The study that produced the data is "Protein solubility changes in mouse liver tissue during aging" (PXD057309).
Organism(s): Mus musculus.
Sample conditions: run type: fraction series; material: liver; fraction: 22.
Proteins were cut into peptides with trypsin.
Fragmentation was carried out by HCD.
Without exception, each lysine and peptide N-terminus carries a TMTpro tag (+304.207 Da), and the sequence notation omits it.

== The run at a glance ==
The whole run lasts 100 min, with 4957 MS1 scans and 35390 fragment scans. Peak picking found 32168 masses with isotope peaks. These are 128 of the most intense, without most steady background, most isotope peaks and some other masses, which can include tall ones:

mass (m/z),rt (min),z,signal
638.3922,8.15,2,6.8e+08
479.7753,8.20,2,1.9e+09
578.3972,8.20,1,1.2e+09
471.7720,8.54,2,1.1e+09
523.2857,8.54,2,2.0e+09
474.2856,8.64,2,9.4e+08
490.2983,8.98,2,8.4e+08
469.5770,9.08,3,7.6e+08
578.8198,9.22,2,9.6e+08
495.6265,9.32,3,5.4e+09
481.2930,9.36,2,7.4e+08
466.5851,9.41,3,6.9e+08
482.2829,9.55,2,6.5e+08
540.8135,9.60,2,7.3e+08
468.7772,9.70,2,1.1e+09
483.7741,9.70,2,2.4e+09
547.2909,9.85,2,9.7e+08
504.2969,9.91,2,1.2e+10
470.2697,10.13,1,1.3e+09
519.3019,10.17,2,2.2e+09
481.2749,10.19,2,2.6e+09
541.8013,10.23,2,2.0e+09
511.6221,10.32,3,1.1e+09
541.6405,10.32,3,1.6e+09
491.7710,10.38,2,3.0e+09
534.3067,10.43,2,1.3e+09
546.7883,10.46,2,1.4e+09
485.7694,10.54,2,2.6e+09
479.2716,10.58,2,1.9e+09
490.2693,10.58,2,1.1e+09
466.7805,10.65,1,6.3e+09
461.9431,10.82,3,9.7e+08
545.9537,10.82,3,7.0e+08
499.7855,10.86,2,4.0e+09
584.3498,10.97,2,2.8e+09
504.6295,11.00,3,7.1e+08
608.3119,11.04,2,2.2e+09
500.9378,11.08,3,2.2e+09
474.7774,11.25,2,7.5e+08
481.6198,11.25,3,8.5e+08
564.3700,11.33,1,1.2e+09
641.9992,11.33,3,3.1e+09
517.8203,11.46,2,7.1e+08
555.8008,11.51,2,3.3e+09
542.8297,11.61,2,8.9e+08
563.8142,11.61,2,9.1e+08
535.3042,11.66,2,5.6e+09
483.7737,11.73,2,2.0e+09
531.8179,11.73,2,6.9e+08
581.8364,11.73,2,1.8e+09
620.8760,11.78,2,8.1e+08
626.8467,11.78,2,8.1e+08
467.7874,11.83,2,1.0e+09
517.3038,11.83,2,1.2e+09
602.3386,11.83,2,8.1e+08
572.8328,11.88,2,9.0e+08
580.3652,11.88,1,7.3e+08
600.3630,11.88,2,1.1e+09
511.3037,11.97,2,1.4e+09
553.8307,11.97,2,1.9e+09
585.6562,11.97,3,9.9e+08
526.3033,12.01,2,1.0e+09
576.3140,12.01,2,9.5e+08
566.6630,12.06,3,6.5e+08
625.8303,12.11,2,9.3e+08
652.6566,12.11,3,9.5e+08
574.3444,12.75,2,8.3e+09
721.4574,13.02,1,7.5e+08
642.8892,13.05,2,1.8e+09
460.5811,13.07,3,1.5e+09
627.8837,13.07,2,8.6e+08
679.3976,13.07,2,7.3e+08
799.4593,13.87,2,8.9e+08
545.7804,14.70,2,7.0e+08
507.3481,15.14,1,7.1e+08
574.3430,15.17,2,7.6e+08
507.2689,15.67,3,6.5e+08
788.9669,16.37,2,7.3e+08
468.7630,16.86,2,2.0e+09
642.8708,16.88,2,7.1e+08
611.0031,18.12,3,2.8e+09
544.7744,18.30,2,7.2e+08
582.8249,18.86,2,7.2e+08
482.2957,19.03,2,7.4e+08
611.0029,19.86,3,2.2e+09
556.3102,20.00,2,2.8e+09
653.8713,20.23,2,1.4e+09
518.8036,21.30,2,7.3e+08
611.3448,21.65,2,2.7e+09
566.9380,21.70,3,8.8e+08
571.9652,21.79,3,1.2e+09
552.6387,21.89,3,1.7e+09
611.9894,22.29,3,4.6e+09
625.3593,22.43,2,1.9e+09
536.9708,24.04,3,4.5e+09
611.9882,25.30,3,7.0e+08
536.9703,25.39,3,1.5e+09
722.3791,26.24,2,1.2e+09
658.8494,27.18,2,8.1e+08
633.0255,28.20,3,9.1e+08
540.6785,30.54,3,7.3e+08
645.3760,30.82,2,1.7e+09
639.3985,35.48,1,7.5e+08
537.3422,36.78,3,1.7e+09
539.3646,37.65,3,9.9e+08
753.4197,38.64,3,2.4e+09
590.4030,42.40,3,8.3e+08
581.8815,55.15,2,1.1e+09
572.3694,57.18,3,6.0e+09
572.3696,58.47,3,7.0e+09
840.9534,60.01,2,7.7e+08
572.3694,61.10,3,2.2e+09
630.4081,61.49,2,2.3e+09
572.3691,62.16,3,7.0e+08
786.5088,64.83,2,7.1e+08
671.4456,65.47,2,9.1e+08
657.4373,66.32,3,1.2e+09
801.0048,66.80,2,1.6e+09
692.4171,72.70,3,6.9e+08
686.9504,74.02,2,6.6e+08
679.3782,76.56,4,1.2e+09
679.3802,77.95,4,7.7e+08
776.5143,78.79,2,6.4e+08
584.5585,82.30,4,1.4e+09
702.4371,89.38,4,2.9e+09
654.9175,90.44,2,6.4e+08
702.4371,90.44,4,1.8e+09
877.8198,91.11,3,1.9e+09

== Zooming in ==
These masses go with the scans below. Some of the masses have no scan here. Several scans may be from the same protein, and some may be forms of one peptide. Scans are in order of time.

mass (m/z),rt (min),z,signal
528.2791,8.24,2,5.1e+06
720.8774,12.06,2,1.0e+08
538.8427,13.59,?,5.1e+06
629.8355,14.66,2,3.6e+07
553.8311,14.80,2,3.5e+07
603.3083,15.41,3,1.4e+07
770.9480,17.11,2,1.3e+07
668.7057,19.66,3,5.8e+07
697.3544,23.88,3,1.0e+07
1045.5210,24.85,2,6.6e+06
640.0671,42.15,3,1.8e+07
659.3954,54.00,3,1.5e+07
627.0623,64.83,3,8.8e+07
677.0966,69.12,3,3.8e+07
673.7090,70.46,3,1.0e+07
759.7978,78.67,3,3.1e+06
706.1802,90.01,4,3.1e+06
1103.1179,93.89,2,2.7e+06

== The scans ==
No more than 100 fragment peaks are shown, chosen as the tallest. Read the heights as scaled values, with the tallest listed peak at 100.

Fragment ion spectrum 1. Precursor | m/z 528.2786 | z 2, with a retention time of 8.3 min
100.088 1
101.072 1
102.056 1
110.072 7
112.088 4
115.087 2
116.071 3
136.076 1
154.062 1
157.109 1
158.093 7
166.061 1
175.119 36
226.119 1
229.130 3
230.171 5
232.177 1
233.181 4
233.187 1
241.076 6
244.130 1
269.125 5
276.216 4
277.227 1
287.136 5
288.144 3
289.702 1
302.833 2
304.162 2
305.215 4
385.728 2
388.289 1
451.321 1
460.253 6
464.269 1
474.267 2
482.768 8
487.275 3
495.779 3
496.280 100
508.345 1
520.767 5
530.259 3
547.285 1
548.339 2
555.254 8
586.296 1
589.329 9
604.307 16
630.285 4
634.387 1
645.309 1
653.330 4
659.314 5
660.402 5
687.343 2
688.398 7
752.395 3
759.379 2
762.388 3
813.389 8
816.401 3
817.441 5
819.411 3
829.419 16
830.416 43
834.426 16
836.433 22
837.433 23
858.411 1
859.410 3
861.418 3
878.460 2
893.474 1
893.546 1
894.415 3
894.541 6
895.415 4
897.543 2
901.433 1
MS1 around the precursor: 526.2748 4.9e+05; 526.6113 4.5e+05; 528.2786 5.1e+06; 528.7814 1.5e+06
Annotated peaks: Imm-E (102.056); Imm-R-NH3 (112.088); y1-H2O (157.109); y1-NH3 (158.093); y1 (175.119); y2-NH3 (287.136); y2 (304.162); intact tag (305.215); y4 (460.253); p-CH4SO++ (496.280); y5-NH3 (530.259); y5 (547.285); y6-H2O (586.296); b4-CH4SO (589.329); y6 (604.307); b4 (653.330); b5-CH4SO (688.398); b5 (752.395); b6-CH4SO (817.441)
Call: M[Oxidation]GSGVER [almost certain]

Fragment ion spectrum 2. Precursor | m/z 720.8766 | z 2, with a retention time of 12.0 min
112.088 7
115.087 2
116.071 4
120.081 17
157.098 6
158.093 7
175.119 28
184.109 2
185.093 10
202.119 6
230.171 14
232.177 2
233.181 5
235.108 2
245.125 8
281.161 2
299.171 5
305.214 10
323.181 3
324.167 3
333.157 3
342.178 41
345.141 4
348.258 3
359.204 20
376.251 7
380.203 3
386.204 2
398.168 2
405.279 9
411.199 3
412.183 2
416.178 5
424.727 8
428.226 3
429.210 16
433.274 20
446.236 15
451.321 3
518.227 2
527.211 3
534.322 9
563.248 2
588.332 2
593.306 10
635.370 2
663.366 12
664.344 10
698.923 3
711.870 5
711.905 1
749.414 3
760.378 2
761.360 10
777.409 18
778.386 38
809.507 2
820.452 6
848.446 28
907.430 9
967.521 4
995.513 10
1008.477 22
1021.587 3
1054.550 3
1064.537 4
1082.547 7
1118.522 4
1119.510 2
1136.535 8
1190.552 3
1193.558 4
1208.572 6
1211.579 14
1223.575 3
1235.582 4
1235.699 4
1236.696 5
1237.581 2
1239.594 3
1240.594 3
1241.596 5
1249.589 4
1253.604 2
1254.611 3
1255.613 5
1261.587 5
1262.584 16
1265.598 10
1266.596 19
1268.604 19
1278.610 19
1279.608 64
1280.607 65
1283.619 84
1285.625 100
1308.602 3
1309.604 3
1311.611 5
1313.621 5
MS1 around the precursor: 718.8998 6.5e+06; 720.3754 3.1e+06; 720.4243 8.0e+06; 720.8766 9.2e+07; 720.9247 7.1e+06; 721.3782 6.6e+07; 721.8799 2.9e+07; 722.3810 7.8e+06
Annotated peaks: Imm-R-NH3 (112.088); Imm-F (120.081); y1-NH3 (158.093); y1 (175.119); y2-NH3 (245.125); intact tag (305.214); int NAF (333.157); y3-NH3 (342.178); int TEN (345.141); y3 (359.204); a1 (405.279); int TENA (416.178); y4-H2O (428.226); y4-NH3 (429.210); b1 (433.274); y4 (446.236); b2 (534.322); y5 (593.306); a3 (635.370); b3 (663.366); y6 (664.344); p-H2O++ (711.870); a4 (749.414); b4-NH3 (760.378); y7-NH3 (761.360); b4 (777.409); y7 (778.386); a5 (820.452); b5 (848.446); y8 (907.430); a6 (967.521); b6 (995.513); y9 (1008.477); a7 (1054.550); b7-H2O (1064.537); b7 (1082.547)
Call: QTENAFSPSR [almost certain]

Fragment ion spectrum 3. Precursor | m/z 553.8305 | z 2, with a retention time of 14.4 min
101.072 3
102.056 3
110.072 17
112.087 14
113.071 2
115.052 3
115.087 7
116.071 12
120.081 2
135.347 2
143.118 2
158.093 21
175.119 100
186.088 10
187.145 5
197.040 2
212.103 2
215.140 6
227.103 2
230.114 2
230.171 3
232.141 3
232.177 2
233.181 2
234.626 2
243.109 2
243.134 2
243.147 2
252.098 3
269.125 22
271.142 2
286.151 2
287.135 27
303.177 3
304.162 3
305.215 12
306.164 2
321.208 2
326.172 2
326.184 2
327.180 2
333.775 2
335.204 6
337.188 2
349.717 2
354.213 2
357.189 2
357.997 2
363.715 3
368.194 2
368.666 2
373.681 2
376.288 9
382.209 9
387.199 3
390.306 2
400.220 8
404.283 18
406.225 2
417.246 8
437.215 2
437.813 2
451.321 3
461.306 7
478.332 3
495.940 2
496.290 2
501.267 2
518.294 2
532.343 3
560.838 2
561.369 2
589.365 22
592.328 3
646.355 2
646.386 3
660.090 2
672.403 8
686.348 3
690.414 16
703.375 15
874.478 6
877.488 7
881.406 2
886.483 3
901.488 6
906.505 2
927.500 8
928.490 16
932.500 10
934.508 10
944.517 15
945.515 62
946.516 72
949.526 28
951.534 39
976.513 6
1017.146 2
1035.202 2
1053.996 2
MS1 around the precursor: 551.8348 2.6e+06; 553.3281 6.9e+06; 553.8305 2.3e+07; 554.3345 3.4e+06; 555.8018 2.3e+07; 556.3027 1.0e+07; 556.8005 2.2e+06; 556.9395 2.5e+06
Annotated peaks: Imm-Q (101.072); Imm-E (102.056); Imm-R-NH3 (112.087); y1-NH3 (158.093); y1 (175.119); y2-H2O (286.151); y2-NH3 (287.135); y2 (304.162); intact tag (305.215); a1 (376.288); y3-NH3 (400.220); b1 (404.283); y3 (417.246); b2 (461.306); y4-NH3 (501.267); y4 (518.294); a3 (561.369); b3 (589.365); y5 (646.355); b4-H2O (672.403); y6-NH3 (686.348); b4 (690.414); y6 (703.375)
Call: VGQTIER [almost certain]

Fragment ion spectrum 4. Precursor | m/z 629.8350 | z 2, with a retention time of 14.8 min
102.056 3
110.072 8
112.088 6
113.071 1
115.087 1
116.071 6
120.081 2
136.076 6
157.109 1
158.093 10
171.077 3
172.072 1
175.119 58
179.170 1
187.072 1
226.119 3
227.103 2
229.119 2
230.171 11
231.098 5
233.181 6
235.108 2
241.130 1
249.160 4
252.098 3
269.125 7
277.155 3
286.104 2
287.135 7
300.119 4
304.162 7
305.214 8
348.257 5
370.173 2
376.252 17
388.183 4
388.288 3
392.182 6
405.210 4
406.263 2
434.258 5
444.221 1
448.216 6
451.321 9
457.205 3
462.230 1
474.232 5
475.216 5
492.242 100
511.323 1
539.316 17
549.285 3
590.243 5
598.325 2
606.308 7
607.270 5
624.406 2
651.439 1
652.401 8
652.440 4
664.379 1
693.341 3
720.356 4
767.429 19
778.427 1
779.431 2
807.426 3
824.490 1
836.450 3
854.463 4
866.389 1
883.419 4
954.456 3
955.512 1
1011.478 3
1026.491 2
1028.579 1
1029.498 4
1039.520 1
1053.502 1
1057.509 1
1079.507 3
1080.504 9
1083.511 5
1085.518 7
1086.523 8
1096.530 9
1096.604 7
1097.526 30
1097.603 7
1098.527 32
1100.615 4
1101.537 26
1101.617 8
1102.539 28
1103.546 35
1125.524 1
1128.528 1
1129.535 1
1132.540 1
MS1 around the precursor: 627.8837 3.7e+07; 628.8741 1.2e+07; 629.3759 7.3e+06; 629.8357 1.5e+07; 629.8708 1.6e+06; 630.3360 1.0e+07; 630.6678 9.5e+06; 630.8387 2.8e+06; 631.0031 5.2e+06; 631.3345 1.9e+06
Annotated peaks: Imm-E (102.056); Imm-R-NH3 (112.088); Imm-Y (136.076); y1-H2O (157.109); y1-NH3 (158.093); y1 (175.119); int LD (229.119); int TE (231.098); int YL-CO (249.160); int YL (277.155); y2-NH3 (287.135); y2 (304.162); intact tag (305.214); a1 (348.257); b1 (376.252); y3-NH3 (388.183); int YLD (392.182); y3 (405.210); y4-H2O (474.232); y4-NH3 (475.216); y4 (492.242); a2 (511.323); b2 (539.316); y5-NH3 (590.243); y5 (607.270); a3 (624.406); b3 (652.401); y6 (720.356); b4 (767.429); b5-H2O (836.450); b5 (854.463); y7-NH3 (866.389); y7 (883.419); b6 (955.512)
Call: AYLDSTER [almost certain]

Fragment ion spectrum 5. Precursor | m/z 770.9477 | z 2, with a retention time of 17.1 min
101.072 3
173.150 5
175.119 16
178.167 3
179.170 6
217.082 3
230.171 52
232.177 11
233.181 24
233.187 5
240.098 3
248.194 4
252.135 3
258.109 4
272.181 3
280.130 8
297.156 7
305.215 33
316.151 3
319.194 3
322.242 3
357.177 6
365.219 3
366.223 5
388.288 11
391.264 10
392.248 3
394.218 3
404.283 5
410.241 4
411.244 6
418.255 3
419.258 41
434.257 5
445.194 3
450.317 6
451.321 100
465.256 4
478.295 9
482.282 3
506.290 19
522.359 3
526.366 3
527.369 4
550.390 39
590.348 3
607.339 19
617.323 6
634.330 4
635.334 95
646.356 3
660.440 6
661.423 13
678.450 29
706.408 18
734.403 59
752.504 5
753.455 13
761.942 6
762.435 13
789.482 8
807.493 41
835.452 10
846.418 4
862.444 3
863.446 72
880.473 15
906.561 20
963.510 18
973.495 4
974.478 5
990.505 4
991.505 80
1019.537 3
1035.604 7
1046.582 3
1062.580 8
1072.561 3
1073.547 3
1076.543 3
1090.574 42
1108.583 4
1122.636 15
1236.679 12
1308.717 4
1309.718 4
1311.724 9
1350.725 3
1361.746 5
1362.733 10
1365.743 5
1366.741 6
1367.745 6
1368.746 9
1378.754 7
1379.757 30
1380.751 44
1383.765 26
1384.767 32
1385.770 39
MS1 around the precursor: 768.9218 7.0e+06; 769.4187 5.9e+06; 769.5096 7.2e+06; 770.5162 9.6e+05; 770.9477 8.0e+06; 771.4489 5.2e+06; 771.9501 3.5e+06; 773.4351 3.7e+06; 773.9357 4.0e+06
Annotated peaks: Imm-Q (101.072); int SE (217.082); int EQ-H2O (240.098); int EQ (258.109); intact tag (305.215); int SEV (316.151); int VEQ (357.177); a1 (391.264); b1 (419.258); int SEVE (445.194); y1 (451.321); a2 (478.295); b2 (506.290); y2 (550.390); a3 (607.339); b3-H2O (617.323); b3 (635.334); y3-H2O (660.440); y3-NH3 (661.423); y3 (678.450); a4 (706.408); b4 (734.403); p-H2O++ (761.942); p-NH3++ (762.435); y4-H2O (789.482); y4 (807.493); a5 (835.452); b5-NH3 (846.418); b5 (863.446); y5 (906.561); a6 (963.510); b6-H2O (973.495); b6-NH3 (974.478); b6 (991.505); y6 (1035.604); a7 (1062.580); b7-H2O (1072.561); b7-NH3 (1073.547); b7 (1090.574); y7 (1122.636)
Call: NSEVEQVK [almost certain]

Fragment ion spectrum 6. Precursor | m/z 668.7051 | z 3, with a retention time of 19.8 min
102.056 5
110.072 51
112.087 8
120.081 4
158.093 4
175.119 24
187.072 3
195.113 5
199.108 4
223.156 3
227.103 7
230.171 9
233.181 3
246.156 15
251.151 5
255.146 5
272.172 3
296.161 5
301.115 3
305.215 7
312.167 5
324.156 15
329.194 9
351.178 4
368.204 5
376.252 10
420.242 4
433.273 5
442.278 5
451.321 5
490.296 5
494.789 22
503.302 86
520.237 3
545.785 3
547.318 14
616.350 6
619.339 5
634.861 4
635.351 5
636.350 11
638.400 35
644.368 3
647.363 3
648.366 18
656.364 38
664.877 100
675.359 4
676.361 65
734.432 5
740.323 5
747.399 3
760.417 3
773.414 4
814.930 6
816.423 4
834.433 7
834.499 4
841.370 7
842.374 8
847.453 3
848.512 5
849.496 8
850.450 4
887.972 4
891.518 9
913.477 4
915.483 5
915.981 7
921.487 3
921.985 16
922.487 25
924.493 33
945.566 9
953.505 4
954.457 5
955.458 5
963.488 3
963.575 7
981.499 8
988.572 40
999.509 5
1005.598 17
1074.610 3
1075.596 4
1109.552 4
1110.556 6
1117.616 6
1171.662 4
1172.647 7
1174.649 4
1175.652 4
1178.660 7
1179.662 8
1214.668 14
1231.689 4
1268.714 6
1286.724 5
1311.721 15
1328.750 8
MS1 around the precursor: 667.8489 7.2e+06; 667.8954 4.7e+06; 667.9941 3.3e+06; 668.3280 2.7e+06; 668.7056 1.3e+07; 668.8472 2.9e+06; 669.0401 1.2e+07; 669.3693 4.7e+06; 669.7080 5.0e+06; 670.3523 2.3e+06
Annotated peaks: Imm-E (102.056); Imm-R-NH3 (112.087); y1-NH3 (158.093); y1 (175.119); int GE (187.072); int PP (195.113); int EP-CO (199.108); int EP (227.103); y2-NH3 (255.146); y2 (272.172); int GGGE (301.115); intact tag (305.215); y3-NH3 (312.167); int EPP (324.156); y3 (329.194); int PGGR (368.204); b1 (376.252); b2 (433.273); y4 (442.278); b3 (490.296); y10-NH3++ (494.789); y10++ (503.302); b4 (547.318); y12++ (616.350); y6 (638.400); a5 (648.366); y13-NH3++ (656.364); y13++ (664.877); b5 (676.361); b6 (773.414); y17++ (814.930); y8-NH3 (834.499); y9-NH3 (891.518); b8-H2O (981.499); y10-NH3 (988.572); b8 (999.509); y10 (1005.598); y11-NH3 (1117.616); y12-NH3 (1214.668); y12 (1231.689); y13-NH3 (1311.721); y13 (1328.750)
Call: AGGGEPPEPGGRPVLGPR [almost certain]

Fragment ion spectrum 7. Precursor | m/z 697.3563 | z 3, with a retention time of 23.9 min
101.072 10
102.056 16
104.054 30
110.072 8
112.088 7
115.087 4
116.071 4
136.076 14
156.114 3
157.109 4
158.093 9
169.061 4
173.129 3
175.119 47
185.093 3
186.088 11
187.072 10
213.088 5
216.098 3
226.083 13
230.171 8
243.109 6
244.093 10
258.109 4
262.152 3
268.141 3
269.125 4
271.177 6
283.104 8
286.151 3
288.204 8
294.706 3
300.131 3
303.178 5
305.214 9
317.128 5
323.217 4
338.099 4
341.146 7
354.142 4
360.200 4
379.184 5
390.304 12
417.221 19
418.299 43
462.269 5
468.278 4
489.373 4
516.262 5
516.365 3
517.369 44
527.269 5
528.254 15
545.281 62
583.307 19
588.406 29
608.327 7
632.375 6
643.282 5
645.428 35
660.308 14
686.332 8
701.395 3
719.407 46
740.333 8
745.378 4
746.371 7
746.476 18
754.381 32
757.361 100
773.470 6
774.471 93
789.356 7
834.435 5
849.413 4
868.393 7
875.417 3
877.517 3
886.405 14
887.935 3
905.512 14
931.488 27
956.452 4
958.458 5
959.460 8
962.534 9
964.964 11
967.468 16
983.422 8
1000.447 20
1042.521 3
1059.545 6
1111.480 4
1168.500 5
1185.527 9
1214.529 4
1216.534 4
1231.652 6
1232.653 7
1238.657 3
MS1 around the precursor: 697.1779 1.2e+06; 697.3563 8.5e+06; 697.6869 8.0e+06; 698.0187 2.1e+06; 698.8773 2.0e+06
Annotated peaks: Imm-Q (101.072); Imm-E (102.056); Imm-M (104.054); Imm-R-NH3 (112.088); y1-H2O (157.109); y1-NH3 (158.093); int GE-H2O (169.061); y1 (175.119); int PD-CO (185.093); int GQ (186.088); int GE (187.072); int PD (213.088); int NE-CO (216.098); int NE-H2O (226.083); int QN (243.109); int NE (244.093); int AGE (258.109); y2-NH3 (286.151); int GQN (300.131); y2 (303.178); intact tag (305.214); int MGQ (317.128); int NEP (341.146); y3 (360.200); y7++ (379.184); a1 (390.304); y4 (417.221); b1 (418.299); a2 (489.373); b2 (517.369); y5-NH3 (528.254); y5 (545.281); b3 (588.406); y6-NH3 (643.282); b4 (645.428); y6 (660.308); y7-NH3 (740.333); a5 (746.476); y7 (757.361); b5 (774.471); y8-H2O (868.393); a6 (877.517); y8 (886.405); b6 (905.512); b7 (962.534); y9-NH3 (983.422); y9 (1000.447); y10-NH3 (1111.480); y11-NH3 (1168.500); y11 (1185.527)
Call: LVAGEMGQNEPDQGGQR [highly likely]

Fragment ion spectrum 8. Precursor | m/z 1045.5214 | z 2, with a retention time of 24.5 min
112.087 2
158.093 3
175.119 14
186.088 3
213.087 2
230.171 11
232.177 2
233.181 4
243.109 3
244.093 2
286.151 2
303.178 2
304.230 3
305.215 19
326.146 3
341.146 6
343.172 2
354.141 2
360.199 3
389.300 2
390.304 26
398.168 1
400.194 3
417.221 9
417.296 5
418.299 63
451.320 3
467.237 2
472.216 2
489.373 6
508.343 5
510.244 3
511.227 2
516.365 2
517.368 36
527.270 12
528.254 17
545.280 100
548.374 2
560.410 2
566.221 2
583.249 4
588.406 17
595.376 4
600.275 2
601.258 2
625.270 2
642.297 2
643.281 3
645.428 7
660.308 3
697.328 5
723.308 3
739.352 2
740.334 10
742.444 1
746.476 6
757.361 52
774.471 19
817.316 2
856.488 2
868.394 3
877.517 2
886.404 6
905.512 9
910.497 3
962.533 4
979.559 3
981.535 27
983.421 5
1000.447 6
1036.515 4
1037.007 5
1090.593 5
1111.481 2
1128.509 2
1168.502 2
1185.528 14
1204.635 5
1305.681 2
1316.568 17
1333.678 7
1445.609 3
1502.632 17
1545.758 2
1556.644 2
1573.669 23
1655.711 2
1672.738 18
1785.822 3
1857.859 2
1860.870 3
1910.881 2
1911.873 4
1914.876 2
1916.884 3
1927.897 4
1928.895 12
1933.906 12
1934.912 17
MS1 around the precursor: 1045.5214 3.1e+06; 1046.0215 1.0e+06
The same neutral mass as scan 7, in a different charge state. Recurring here: scan 7's y3, y4, y5, y6, y7, y8, y9 and y11.
Annotated peaks: Imm-R-NH3 (112.087); y1-NH3 (158.093); y1 (175.119); int GQ (186.088); int PD (213.087); int QN (243.109); int NE (244.093); y2-NH3 (286.151); y2 (303.178); intact tag (305.215); int NEP (341.146); y3-NH3 (343.172); y3 (360.199); a1 (390.304); int PDQG (398.168); y4-NH3 (400.194); y4 (417.221); b1 (418.299); a2 (489.373); b2 (517.368); y5-NH3 (528.254); y5 (545.280); a3 (560.410); int PDQGGQ (583.249); b3 (588.406); y6-H2O (642.297); y6-NH3 (643.281); b4 (645.428); y6 (660.308); y13++ (723.308); y7-H2O (739.352); y7-NH3 (740.334); a5 (746.476); y7 (757.361); b5 (774.471); y8-H2O (868.394); a6 (877.517); y8 (886.404); b6 (905.512); b7 (962.533); y9-NH3 (983.421); y9 (1000.447); p-H2O++ (1036.515); p-NH3++ (1037.007); b8 (1090.593); y10-NH3 (1111.481); y10 (1128.509); y11-NH3 (1168.502); y11 (1185.528); b9 (1204.635); a10 (1305.681); y12 (1316.568); b10 (1333.678); y13 (1445.609); y14 (1502.632); b12 (1545.758); y15-NH3 (1556.644); y15 (1573.669); y16-NH3 (1655.711); y16 (1672.738)
Call: LVAGEMGQNEPDQGGQR [almost certain]

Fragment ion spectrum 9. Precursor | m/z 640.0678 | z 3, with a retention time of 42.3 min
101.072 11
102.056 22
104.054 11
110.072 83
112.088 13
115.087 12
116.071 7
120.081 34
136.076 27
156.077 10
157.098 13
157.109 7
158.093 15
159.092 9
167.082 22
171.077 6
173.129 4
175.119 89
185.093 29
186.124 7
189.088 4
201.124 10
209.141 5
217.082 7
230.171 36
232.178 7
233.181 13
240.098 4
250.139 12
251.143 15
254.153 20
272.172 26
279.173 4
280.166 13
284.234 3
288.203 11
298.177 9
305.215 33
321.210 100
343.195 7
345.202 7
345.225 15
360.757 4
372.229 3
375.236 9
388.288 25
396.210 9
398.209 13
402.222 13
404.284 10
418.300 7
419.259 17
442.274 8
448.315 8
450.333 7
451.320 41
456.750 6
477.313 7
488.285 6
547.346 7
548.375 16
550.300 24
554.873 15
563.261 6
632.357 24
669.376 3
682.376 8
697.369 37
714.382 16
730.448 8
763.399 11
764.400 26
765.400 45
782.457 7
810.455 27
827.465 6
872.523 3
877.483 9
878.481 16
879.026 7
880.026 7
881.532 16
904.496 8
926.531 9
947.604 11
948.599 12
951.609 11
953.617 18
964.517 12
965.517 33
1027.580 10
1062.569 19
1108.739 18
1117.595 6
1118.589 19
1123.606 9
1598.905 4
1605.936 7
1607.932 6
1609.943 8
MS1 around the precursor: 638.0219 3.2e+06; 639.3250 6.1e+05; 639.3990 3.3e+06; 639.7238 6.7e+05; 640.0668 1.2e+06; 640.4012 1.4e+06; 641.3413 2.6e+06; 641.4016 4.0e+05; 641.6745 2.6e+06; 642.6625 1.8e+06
Annotated peaks: Imm-Q (101.072); Imm-M (104.054); Imm-F (120.081); intact tag (305.215); b1 (419.259); y1 (451.320); b2 (550.300); y4++ (554.873); a3 (669.376); b3 (697.369); a4 (782.457); b4 (810.455); y4 (1108.739)
Call: NMFLPQKK [about even]

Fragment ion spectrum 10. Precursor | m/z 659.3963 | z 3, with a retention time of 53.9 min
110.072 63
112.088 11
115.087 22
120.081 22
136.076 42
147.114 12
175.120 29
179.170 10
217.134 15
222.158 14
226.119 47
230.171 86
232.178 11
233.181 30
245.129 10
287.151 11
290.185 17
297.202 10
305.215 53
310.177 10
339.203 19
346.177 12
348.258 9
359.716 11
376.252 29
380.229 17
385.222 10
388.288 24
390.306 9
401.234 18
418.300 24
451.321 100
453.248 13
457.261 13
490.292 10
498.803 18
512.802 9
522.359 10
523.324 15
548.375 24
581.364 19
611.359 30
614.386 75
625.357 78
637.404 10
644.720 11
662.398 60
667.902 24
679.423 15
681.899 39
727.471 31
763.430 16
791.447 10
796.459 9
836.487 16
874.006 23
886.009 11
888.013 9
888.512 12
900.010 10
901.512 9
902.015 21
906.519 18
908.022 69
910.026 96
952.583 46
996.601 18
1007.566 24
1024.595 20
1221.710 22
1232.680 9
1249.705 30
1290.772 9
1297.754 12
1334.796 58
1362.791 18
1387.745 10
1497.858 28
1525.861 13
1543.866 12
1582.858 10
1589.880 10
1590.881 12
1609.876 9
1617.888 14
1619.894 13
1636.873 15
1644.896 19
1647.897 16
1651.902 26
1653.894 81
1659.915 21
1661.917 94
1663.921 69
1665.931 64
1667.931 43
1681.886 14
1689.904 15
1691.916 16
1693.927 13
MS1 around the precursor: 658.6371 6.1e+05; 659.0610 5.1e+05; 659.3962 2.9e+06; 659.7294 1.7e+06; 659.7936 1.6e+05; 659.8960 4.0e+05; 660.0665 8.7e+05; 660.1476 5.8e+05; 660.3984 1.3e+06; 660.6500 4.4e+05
Annotated peaks: Imm-R-NH3 (112.088); Imm-F (120.081); Imm-Y (136.076); intact tag (305.215); int PQI (339.203); int PFT (346.177); a1 (348.258); b1 (376.252); b4-NH3++ (380.229); int FRP (401.234); y1 (451.321); b6++ (512.802); b2 (523.324); y2 (614.386); b8++ (625.357); b3-NH3 (662.398); b3 (679.423); b9++ (681.899); y3 (727.471); b10++ (763.430); b5-NH3 (906.519); y5 (952.583); a6 (996.601); b6-NH3 (1007.566); b6 (1024.595); a8 (1221.710); b8-NH3 (1232.680); b8 (1249.705); y8 (1297.754); a9 (1334.796); b9 (1362.791); a10 (1497.858); b10 (1525.861)
Call: AFRPFTPQIYK [almost certain]

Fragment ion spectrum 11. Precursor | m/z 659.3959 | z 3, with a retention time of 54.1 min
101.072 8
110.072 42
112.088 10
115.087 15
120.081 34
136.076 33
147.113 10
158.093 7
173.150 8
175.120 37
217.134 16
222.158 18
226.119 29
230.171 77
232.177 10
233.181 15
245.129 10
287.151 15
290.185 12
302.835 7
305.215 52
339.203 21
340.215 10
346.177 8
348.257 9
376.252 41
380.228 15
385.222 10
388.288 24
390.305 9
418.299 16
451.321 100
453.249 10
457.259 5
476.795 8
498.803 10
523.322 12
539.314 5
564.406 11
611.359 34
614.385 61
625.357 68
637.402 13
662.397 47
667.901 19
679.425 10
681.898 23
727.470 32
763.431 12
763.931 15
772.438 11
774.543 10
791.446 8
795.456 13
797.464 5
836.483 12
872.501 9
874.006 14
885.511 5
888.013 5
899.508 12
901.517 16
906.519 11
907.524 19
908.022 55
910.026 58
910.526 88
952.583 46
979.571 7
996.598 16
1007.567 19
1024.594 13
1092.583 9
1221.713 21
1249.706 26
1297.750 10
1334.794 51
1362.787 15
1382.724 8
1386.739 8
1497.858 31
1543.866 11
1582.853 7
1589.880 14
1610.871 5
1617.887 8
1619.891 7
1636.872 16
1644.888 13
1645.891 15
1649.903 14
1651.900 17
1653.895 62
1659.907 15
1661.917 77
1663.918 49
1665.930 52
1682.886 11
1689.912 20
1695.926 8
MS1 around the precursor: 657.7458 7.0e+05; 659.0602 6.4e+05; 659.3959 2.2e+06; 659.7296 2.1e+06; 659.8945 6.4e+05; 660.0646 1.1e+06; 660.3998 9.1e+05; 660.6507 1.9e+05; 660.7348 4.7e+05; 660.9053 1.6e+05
Same precursor as scan 10 and at about the same time. Shared peaks include scan 10's b9, b9++, b10++, y1, y2, y3, y5 and y8.
Annotated peaks: Imm-Q (101.072); Imm-R-NH3 (112.088); Imm-F (120.081); Imm-Y (136.076); intact tag (305.215); int PQI (339.203); b3++ (340.215); int PFT (346.177); a1 (348.257); b1 (376.252); b4-NH3++ (380.228); y1 (451.321); y5++ (476.795); b2 (523.322); y2 (614.385); b8++ (625.357); b3-NH3 (662.397); b3 (679.425); b9++ (681.898); y3 (727.470); b10++ (763.431); b10++ isotope (763.931); b5-NH3 (906.519); y5 (952.583); a6 (996.598); b6-NH3 (1007.567); b6 (1024.594); a8 (1221.713); b8 (1249.706); y8 (1297.750); a9 (1334.794); b9 (1362.787)
Call: AFRPFTPQIYK [almost certain]

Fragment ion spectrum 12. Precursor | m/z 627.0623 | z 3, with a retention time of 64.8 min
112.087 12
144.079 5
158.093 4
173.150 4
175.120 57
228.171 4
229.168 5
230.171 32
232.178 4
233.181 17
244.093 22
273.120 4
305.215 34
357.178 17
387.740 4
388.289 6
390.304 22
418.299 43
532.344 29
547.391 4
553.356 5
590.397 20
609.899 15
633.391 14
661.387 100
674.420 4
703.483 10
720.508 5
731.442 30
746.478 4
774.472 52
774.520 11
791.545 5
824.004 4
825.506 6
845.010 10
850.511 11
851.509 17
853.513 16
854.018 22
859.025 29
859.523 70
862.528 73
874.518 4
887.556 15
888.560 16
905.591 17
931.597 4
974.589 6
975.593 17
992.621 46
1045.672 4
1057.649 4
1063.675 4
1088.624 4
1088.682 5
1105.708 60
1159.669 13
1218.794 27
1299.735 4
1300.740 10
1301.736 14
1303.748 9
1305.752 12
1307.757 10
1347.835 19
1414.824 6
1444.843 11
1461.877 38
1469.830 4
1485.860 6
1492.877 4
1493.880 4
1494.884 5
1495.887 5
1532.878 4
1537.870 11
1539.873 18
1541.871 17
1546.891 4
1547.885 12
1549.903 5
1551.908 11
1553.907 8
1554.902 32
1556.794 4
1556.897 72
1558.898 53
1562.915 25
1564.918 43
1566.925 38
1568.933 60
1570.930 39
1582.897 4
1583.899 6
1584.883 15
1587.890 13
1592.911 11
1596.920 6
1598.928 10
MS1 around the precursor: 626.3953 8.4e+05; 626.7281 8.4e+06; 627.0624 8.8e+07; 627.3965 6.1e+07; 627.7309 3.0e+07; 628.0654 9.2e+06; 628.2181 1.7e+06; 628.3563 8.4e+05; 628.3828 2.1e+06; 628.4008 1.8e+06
Annotated peaks: Imm-R-NH3 (112.087); y1-NH3 (158.093); y1 (175.120); int NE (244.093); int SNA (273.120); intact tag (305.215); int NEI (357.178); a1 (390.304); b1 (418.299); b2 (532.344); y7++ (553.356); y2-NH3 (590.397); y8++ (609.899); a3 (633.391); b3 (661.387); y9++ (674.420); y3-NH3 (703.483); y3 (720.508); y10++ (731.442); a4 (746.478); b4 (774.472); y4-NH3 (774.520); y4 (791.545); b5 (887.556); y5-NH3 (888.560); y5 (905.591); b6 (974.589); y6-NH3 (975.593); y6 (992.621); b7 (1088.624); y7-NH3 (1088.682); y7 (1105.708); b8 (1159.669); y8 (1218.794); y9 (1347.835); y10-NH3 (1444.843); y10 (1461.877)
Call: INEILSNALKR [almost certain]

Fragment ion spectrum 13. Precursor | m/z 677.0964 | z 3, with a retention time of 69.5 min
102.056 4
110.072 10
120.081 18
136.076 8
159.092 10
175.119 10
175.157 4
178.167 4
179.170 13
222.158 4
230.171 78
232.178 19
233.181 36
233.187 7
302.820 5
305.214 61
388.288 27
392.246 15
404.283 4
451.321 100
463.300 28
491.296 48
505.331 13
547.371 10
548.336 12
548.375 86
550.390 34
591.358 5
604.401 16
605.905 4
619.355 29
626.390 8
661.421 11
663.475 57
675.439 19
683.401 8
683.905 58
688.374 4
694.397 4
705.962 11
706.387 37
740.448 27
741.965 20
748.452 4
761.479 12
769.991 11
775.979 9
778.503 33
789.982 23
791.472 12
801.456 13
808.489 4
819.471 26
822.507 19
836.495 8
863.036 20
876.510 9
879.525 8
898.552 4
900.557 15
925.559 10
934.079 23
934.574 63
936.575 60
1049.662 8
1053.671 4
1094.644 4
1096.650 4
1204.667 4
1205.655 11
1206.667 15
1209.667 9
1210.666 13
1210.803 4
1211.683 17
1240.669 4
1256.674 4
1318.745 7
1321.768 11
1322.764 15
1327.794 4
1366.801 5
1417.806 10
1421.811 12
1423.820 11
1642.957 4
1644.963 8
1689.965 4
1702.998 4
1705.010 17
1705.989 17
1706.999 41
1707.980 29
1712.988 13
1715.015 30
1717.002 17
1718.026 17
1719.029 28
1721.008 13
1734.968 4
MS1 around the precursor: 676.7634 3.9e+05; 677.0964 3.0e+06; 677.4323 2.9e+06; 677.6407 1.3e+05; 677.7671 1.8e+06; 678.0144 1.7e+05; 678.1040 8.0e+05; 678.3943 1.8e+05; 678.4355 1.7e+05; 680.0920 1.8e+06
Annotated peaks: Imm-W (159.092); intact tag (305.214); y1 (451.321); a1 (463.300); b1 (491.296); y2 (550.390); a2 (591.358); y5++ (605.905); b2 (619.355); b5++ (626.390); int LKD (661.421); y3 (663.475); b6++ (683.905); b3-H2O (688.374); y7++ (705.962); b3 (706.387); b7++ (740.448); int SLKD (748.452); y4-NH3 (761.479); y8++ (769.991); y4 (778.503); b8++ (789.982); a4 (791.472); b4-H2O (801.456); b4 (819.471); y5 (1210.803); b6 (1366.801)
Call: WQSLKDLVK [almost certain]

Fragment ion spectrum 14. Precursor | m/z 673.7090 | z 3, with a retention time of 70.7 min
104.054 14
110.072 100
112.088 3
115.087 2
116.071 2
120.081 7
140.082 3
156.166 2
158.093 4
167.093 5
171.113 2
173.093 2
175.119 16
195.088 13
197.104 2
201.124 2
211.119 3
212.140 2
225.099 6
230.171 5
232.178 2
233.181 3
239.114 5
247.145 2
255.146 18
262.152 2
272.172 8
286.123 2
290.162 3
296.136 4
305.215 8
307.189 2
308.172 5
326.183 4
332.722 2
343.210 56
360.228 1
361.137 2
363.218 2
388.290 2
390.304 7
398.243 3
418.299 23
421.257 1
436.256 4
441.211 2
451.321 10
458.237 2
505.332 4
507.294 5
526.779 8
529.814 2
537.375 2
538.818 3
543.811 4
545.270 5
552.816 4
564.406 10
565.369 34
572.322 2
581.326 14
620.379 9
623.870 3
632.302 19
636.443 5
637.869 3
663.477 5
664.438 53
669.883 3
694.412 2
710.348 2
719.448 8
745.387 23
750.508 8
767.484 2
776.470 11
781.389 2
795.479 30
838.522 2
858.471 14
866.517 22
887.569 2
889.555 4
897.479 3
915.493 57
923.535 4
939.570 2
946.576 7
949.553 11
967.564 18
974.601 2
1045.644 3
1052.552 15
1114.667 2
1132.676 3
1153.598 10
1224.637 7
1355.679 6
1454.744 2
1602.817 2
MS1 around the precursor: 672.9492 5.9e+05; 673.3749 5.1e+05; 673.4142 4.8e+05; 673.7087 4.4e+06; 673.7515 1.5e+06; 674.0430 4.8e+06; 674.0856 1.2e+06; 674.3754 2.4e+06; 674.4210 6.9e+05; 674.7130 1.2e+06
Annotated peaks: Imm-M (104.054); Imm-H (110.072); Imm-R-NH3 (112.088); Imm-F (120.081); y1-NH3 (158.093); int HG-CO (167.093); int GL (171.113); int AT (173.093); y1 (175.119); int HG (195.088); int LS (201.124); int TH-CO (211.119); int TH (239.114); int FV (247.145); y2-NH3 (255.146); y2 (272.172); int THG (296.136); intact tag (305.215); int HGL (308.172); y3-NH3 (326.183); y3 (343.210); int SSDA (361.137); a1 (390.304); b1 (418.299); int HGLL (421.257); y4-NH3 (441.211); y4 (458.237); y10++ (526.779); a2 (537.375); b7-H2O++ (543.811); y5 (545.270); b7++ (552.816); b2 (565.369); b8-H2O++ (572.322); b8++ (581.326); y6 (632.302); a3 (636.443); b9++ (637.869); b3 (664.438); b10++ (694.412); y7 (745.387); a4 (767.484); b4 (795.479); a5 (838.522); y8 (858.471); b5 (866.517); y9-H2O (897.479); y9 (915.493); a6 (939.570); b6-H2O (949.553); b6 (967.564); y10 (1052.552); y11 (1153.598); y12 (1224.637); y13 (1355.679); y14 (1454.744)
Call: IFVMATHGLLSSDAPR [almost certain]
Apparently also in the isolation window: MALVGLGVSHSVLK [z=3] - y1 (451.321); b2 (507.294); y2 (564.406); b3 (620.379); y3 (663.477); b4 (719.448); y4 (750.508); b5 (776.470); y5 (887.569); b6 (889.555); b7 (946.576); y6 (974.601); b8 (1045.644); b9 (1132.676)

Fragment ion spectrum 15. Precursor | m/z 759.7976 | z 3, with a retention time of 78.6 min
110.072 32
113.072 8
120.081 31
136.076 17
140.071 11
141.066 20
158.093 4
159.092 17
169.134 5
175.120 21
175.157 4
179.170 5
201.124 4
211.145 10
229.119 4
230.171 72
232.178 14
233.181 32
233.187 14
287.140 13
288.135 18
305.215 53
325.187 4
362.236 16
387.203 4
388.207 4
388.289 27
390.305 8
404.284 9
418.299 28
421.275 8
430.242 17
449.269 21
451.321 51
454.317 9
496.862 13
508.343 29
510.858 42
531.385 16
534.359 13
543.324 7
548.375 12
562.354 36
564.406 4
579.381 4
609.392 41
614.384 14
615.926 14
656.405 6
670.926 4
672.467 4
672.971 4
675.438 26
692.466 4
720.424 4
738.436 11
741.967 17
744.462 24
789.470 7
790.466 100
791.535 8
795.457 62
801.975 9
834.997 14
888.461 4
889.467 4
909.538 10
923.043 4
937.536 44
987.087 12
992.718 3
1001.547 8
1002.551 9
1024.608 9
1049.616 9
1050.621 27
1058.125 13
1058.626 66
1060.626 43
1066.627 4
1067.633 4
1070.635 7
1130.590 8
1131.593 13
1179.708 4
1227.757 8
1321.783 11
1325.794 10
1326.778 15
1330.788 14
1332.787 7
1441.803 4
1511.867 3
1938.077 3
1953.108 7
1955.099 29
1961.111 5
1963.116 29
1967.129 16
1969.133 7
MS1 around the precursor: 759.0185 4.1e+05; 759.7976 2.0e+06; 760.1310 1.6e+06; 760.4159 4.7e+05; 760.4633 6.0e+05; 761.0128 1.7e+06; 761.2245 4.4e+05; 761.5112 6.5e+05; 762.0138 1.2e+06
Annotated peaks: Imm-F (120.081); intact tag (305.215); b1 (362.236); a2 (421.275); b2 (449.269); y1 (451.321); y2 (508.343); a3 (534.359); b3 (562.354); y3 (609.392); y6++ (614.384); y7++ (670.926); b4 (675.438); y4-H2O (720.424); y4 (738.436); b8++ (741.967); y8++ (744.462); b5 (790.466); y5 (795.457); y9++ (801.975); b10++ (834.997); a6 (909.538); b6 (937.536); b7 (1050.621); y6 (1227.757)
Call: GSLLDFLKGETGK [almost certain]

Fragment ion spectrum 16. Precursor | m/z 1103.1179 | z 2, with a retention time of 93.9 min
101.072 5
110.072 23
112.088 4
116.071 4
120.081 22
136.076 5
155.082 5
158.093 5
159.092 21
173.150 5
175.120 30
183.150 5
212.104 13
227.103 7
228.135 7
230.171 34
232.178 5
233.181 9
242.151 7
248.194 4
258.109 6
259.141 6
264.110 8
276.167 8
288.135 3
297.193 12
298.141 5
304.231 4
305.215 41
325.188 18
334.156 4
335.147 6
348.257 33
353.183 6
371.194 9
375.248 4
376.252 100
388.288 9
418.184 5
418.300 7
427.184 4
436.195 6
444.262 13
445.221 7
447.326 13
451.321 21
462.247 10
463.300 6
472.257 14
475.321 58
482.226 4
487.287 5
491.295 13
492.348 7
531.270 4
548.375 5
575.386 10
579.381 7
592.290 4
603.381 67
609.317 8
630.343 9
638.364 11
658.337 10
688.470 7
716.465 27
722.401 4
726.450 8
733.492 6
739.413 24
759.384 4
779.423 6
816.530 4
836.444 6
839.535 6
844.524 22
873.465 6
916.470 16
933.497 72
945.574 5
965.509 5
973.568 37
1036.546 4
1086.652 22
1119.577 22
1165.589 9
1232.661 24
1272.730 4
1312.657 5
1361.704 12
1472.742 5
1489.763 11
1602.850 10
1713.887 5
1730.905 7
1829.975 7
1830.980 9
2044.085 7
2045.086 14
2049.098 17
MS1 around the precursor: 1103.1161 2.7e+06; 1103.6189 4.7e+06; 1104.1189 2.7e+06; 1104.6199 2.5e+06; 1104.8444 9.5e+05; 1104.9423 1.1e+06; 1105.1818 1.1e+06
Annotated peaks: Imm-Q (101.072); Imm-R-NH3 (112.088); Imm-F (120.081); int PG (155.082); y1-NH3 (158.093); Imm-W (159.092); y1 (175.120); int PGG (212.104); int VQ (228.135); int QL (242.151); int QE (258.109); y2-NH3 (259.141); y2 (276.167); int WT (288.135); intact tag (305.215); int PGGL (325.188); int FW (334.156); a1 (348.257); int LQE-H2O (353.183); int LQE (371.194); b1 (376.252); y3-NH3 (445.221); a2 (447.326); y3 (462.247); int PGGLF (472.257); b2 (475.321); a3 (575.386); y4-NH3 (592.290); b3 (603.381); y4 (609.317); int PGGLFW (658.337); a4 (688.470); b4 (716.465); y5 (722.401); y6 (779.423); a5 (816.530); y7 (836.444); b5 (844.524); y8-NH3 (916.470); y8 (933.497); a6 (945.574); b6 (973.568); b7 (1086.652); y9 (1119.577); y10 (1232.661); b8 (1272.730); y11 (1361.704); y12-NH3 (1472.742); y12 (1489.763); y13 (1602.850); y14-NH3 (1713.887); y14 (1730.905); y15 (1829.975); y15 isotope (1830.980)
Call: AVQLQELWPGGLFWTR [almost certain]

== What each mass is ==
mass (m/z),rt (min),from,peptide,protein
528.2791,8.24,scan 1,M[Oxidation]GSGVER,Hnrnpm
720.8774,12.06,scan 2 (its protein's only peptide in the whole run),QTENAFSPSR,Cald1 (rests on one peptide)
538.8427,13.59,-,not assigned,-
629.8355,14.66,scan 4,AYLDSTER,Cul5
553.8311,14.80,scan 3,VGQTIER,Hnrnpm
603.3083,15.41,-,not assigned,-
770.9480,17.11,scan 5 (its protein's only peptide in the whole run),NSEVEQVK,Pisd (rests on one peptide)
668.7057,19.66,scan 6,AGGGEPPEPGGRPVLGPR,Psme4
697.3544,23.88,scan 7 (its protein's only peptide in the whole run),LVAGEMGQNEPDQGGQR,Hsd17b10 (rests on one peptide)
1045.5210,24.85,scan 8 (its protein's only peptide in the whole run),LVAGEMGQNEPDQGGQR,Hsd17b10 (rests on one peptide)
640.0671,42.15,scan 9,NMFLPQKK (uncertain),"Cul5, if the peptide is right"
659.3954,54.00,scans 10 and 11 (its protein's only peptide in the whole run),AFRPFTPQIYK,Lbp (rests on one peptide)
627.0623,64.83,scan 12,INEILSNALKR,Hnrnpm
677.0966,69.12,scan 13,WQSLKDLVK,Hnrnpm
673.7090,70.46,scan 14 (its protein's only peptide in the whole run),IFVMATHGLLSSDAPR,Prpsap2 (rests on one peptide)
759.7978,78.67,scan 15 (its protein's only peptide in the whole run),GSLLDFLKGETGK,Src (rests on one peptide)
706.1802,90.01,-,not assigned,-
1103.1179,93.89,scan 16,AVQLQELWPGGLFWTR,Psme4

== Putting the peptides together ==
- Scans 1, 3, 12 and 13: 4 peptides of Heterogeneous nuclear ribonucleoprotein M (Hnrnpm, Q9D0E1). These scans cover residues 83-91, 371-381 and 503-516 of its 729 residues.
- Scans 6 and 16: 2 peptides of Proteasome activator complex subunit 4 (Psme4, Q5SSW2). These scans cover residues 7-24 and 62-77 of its 1843 residues.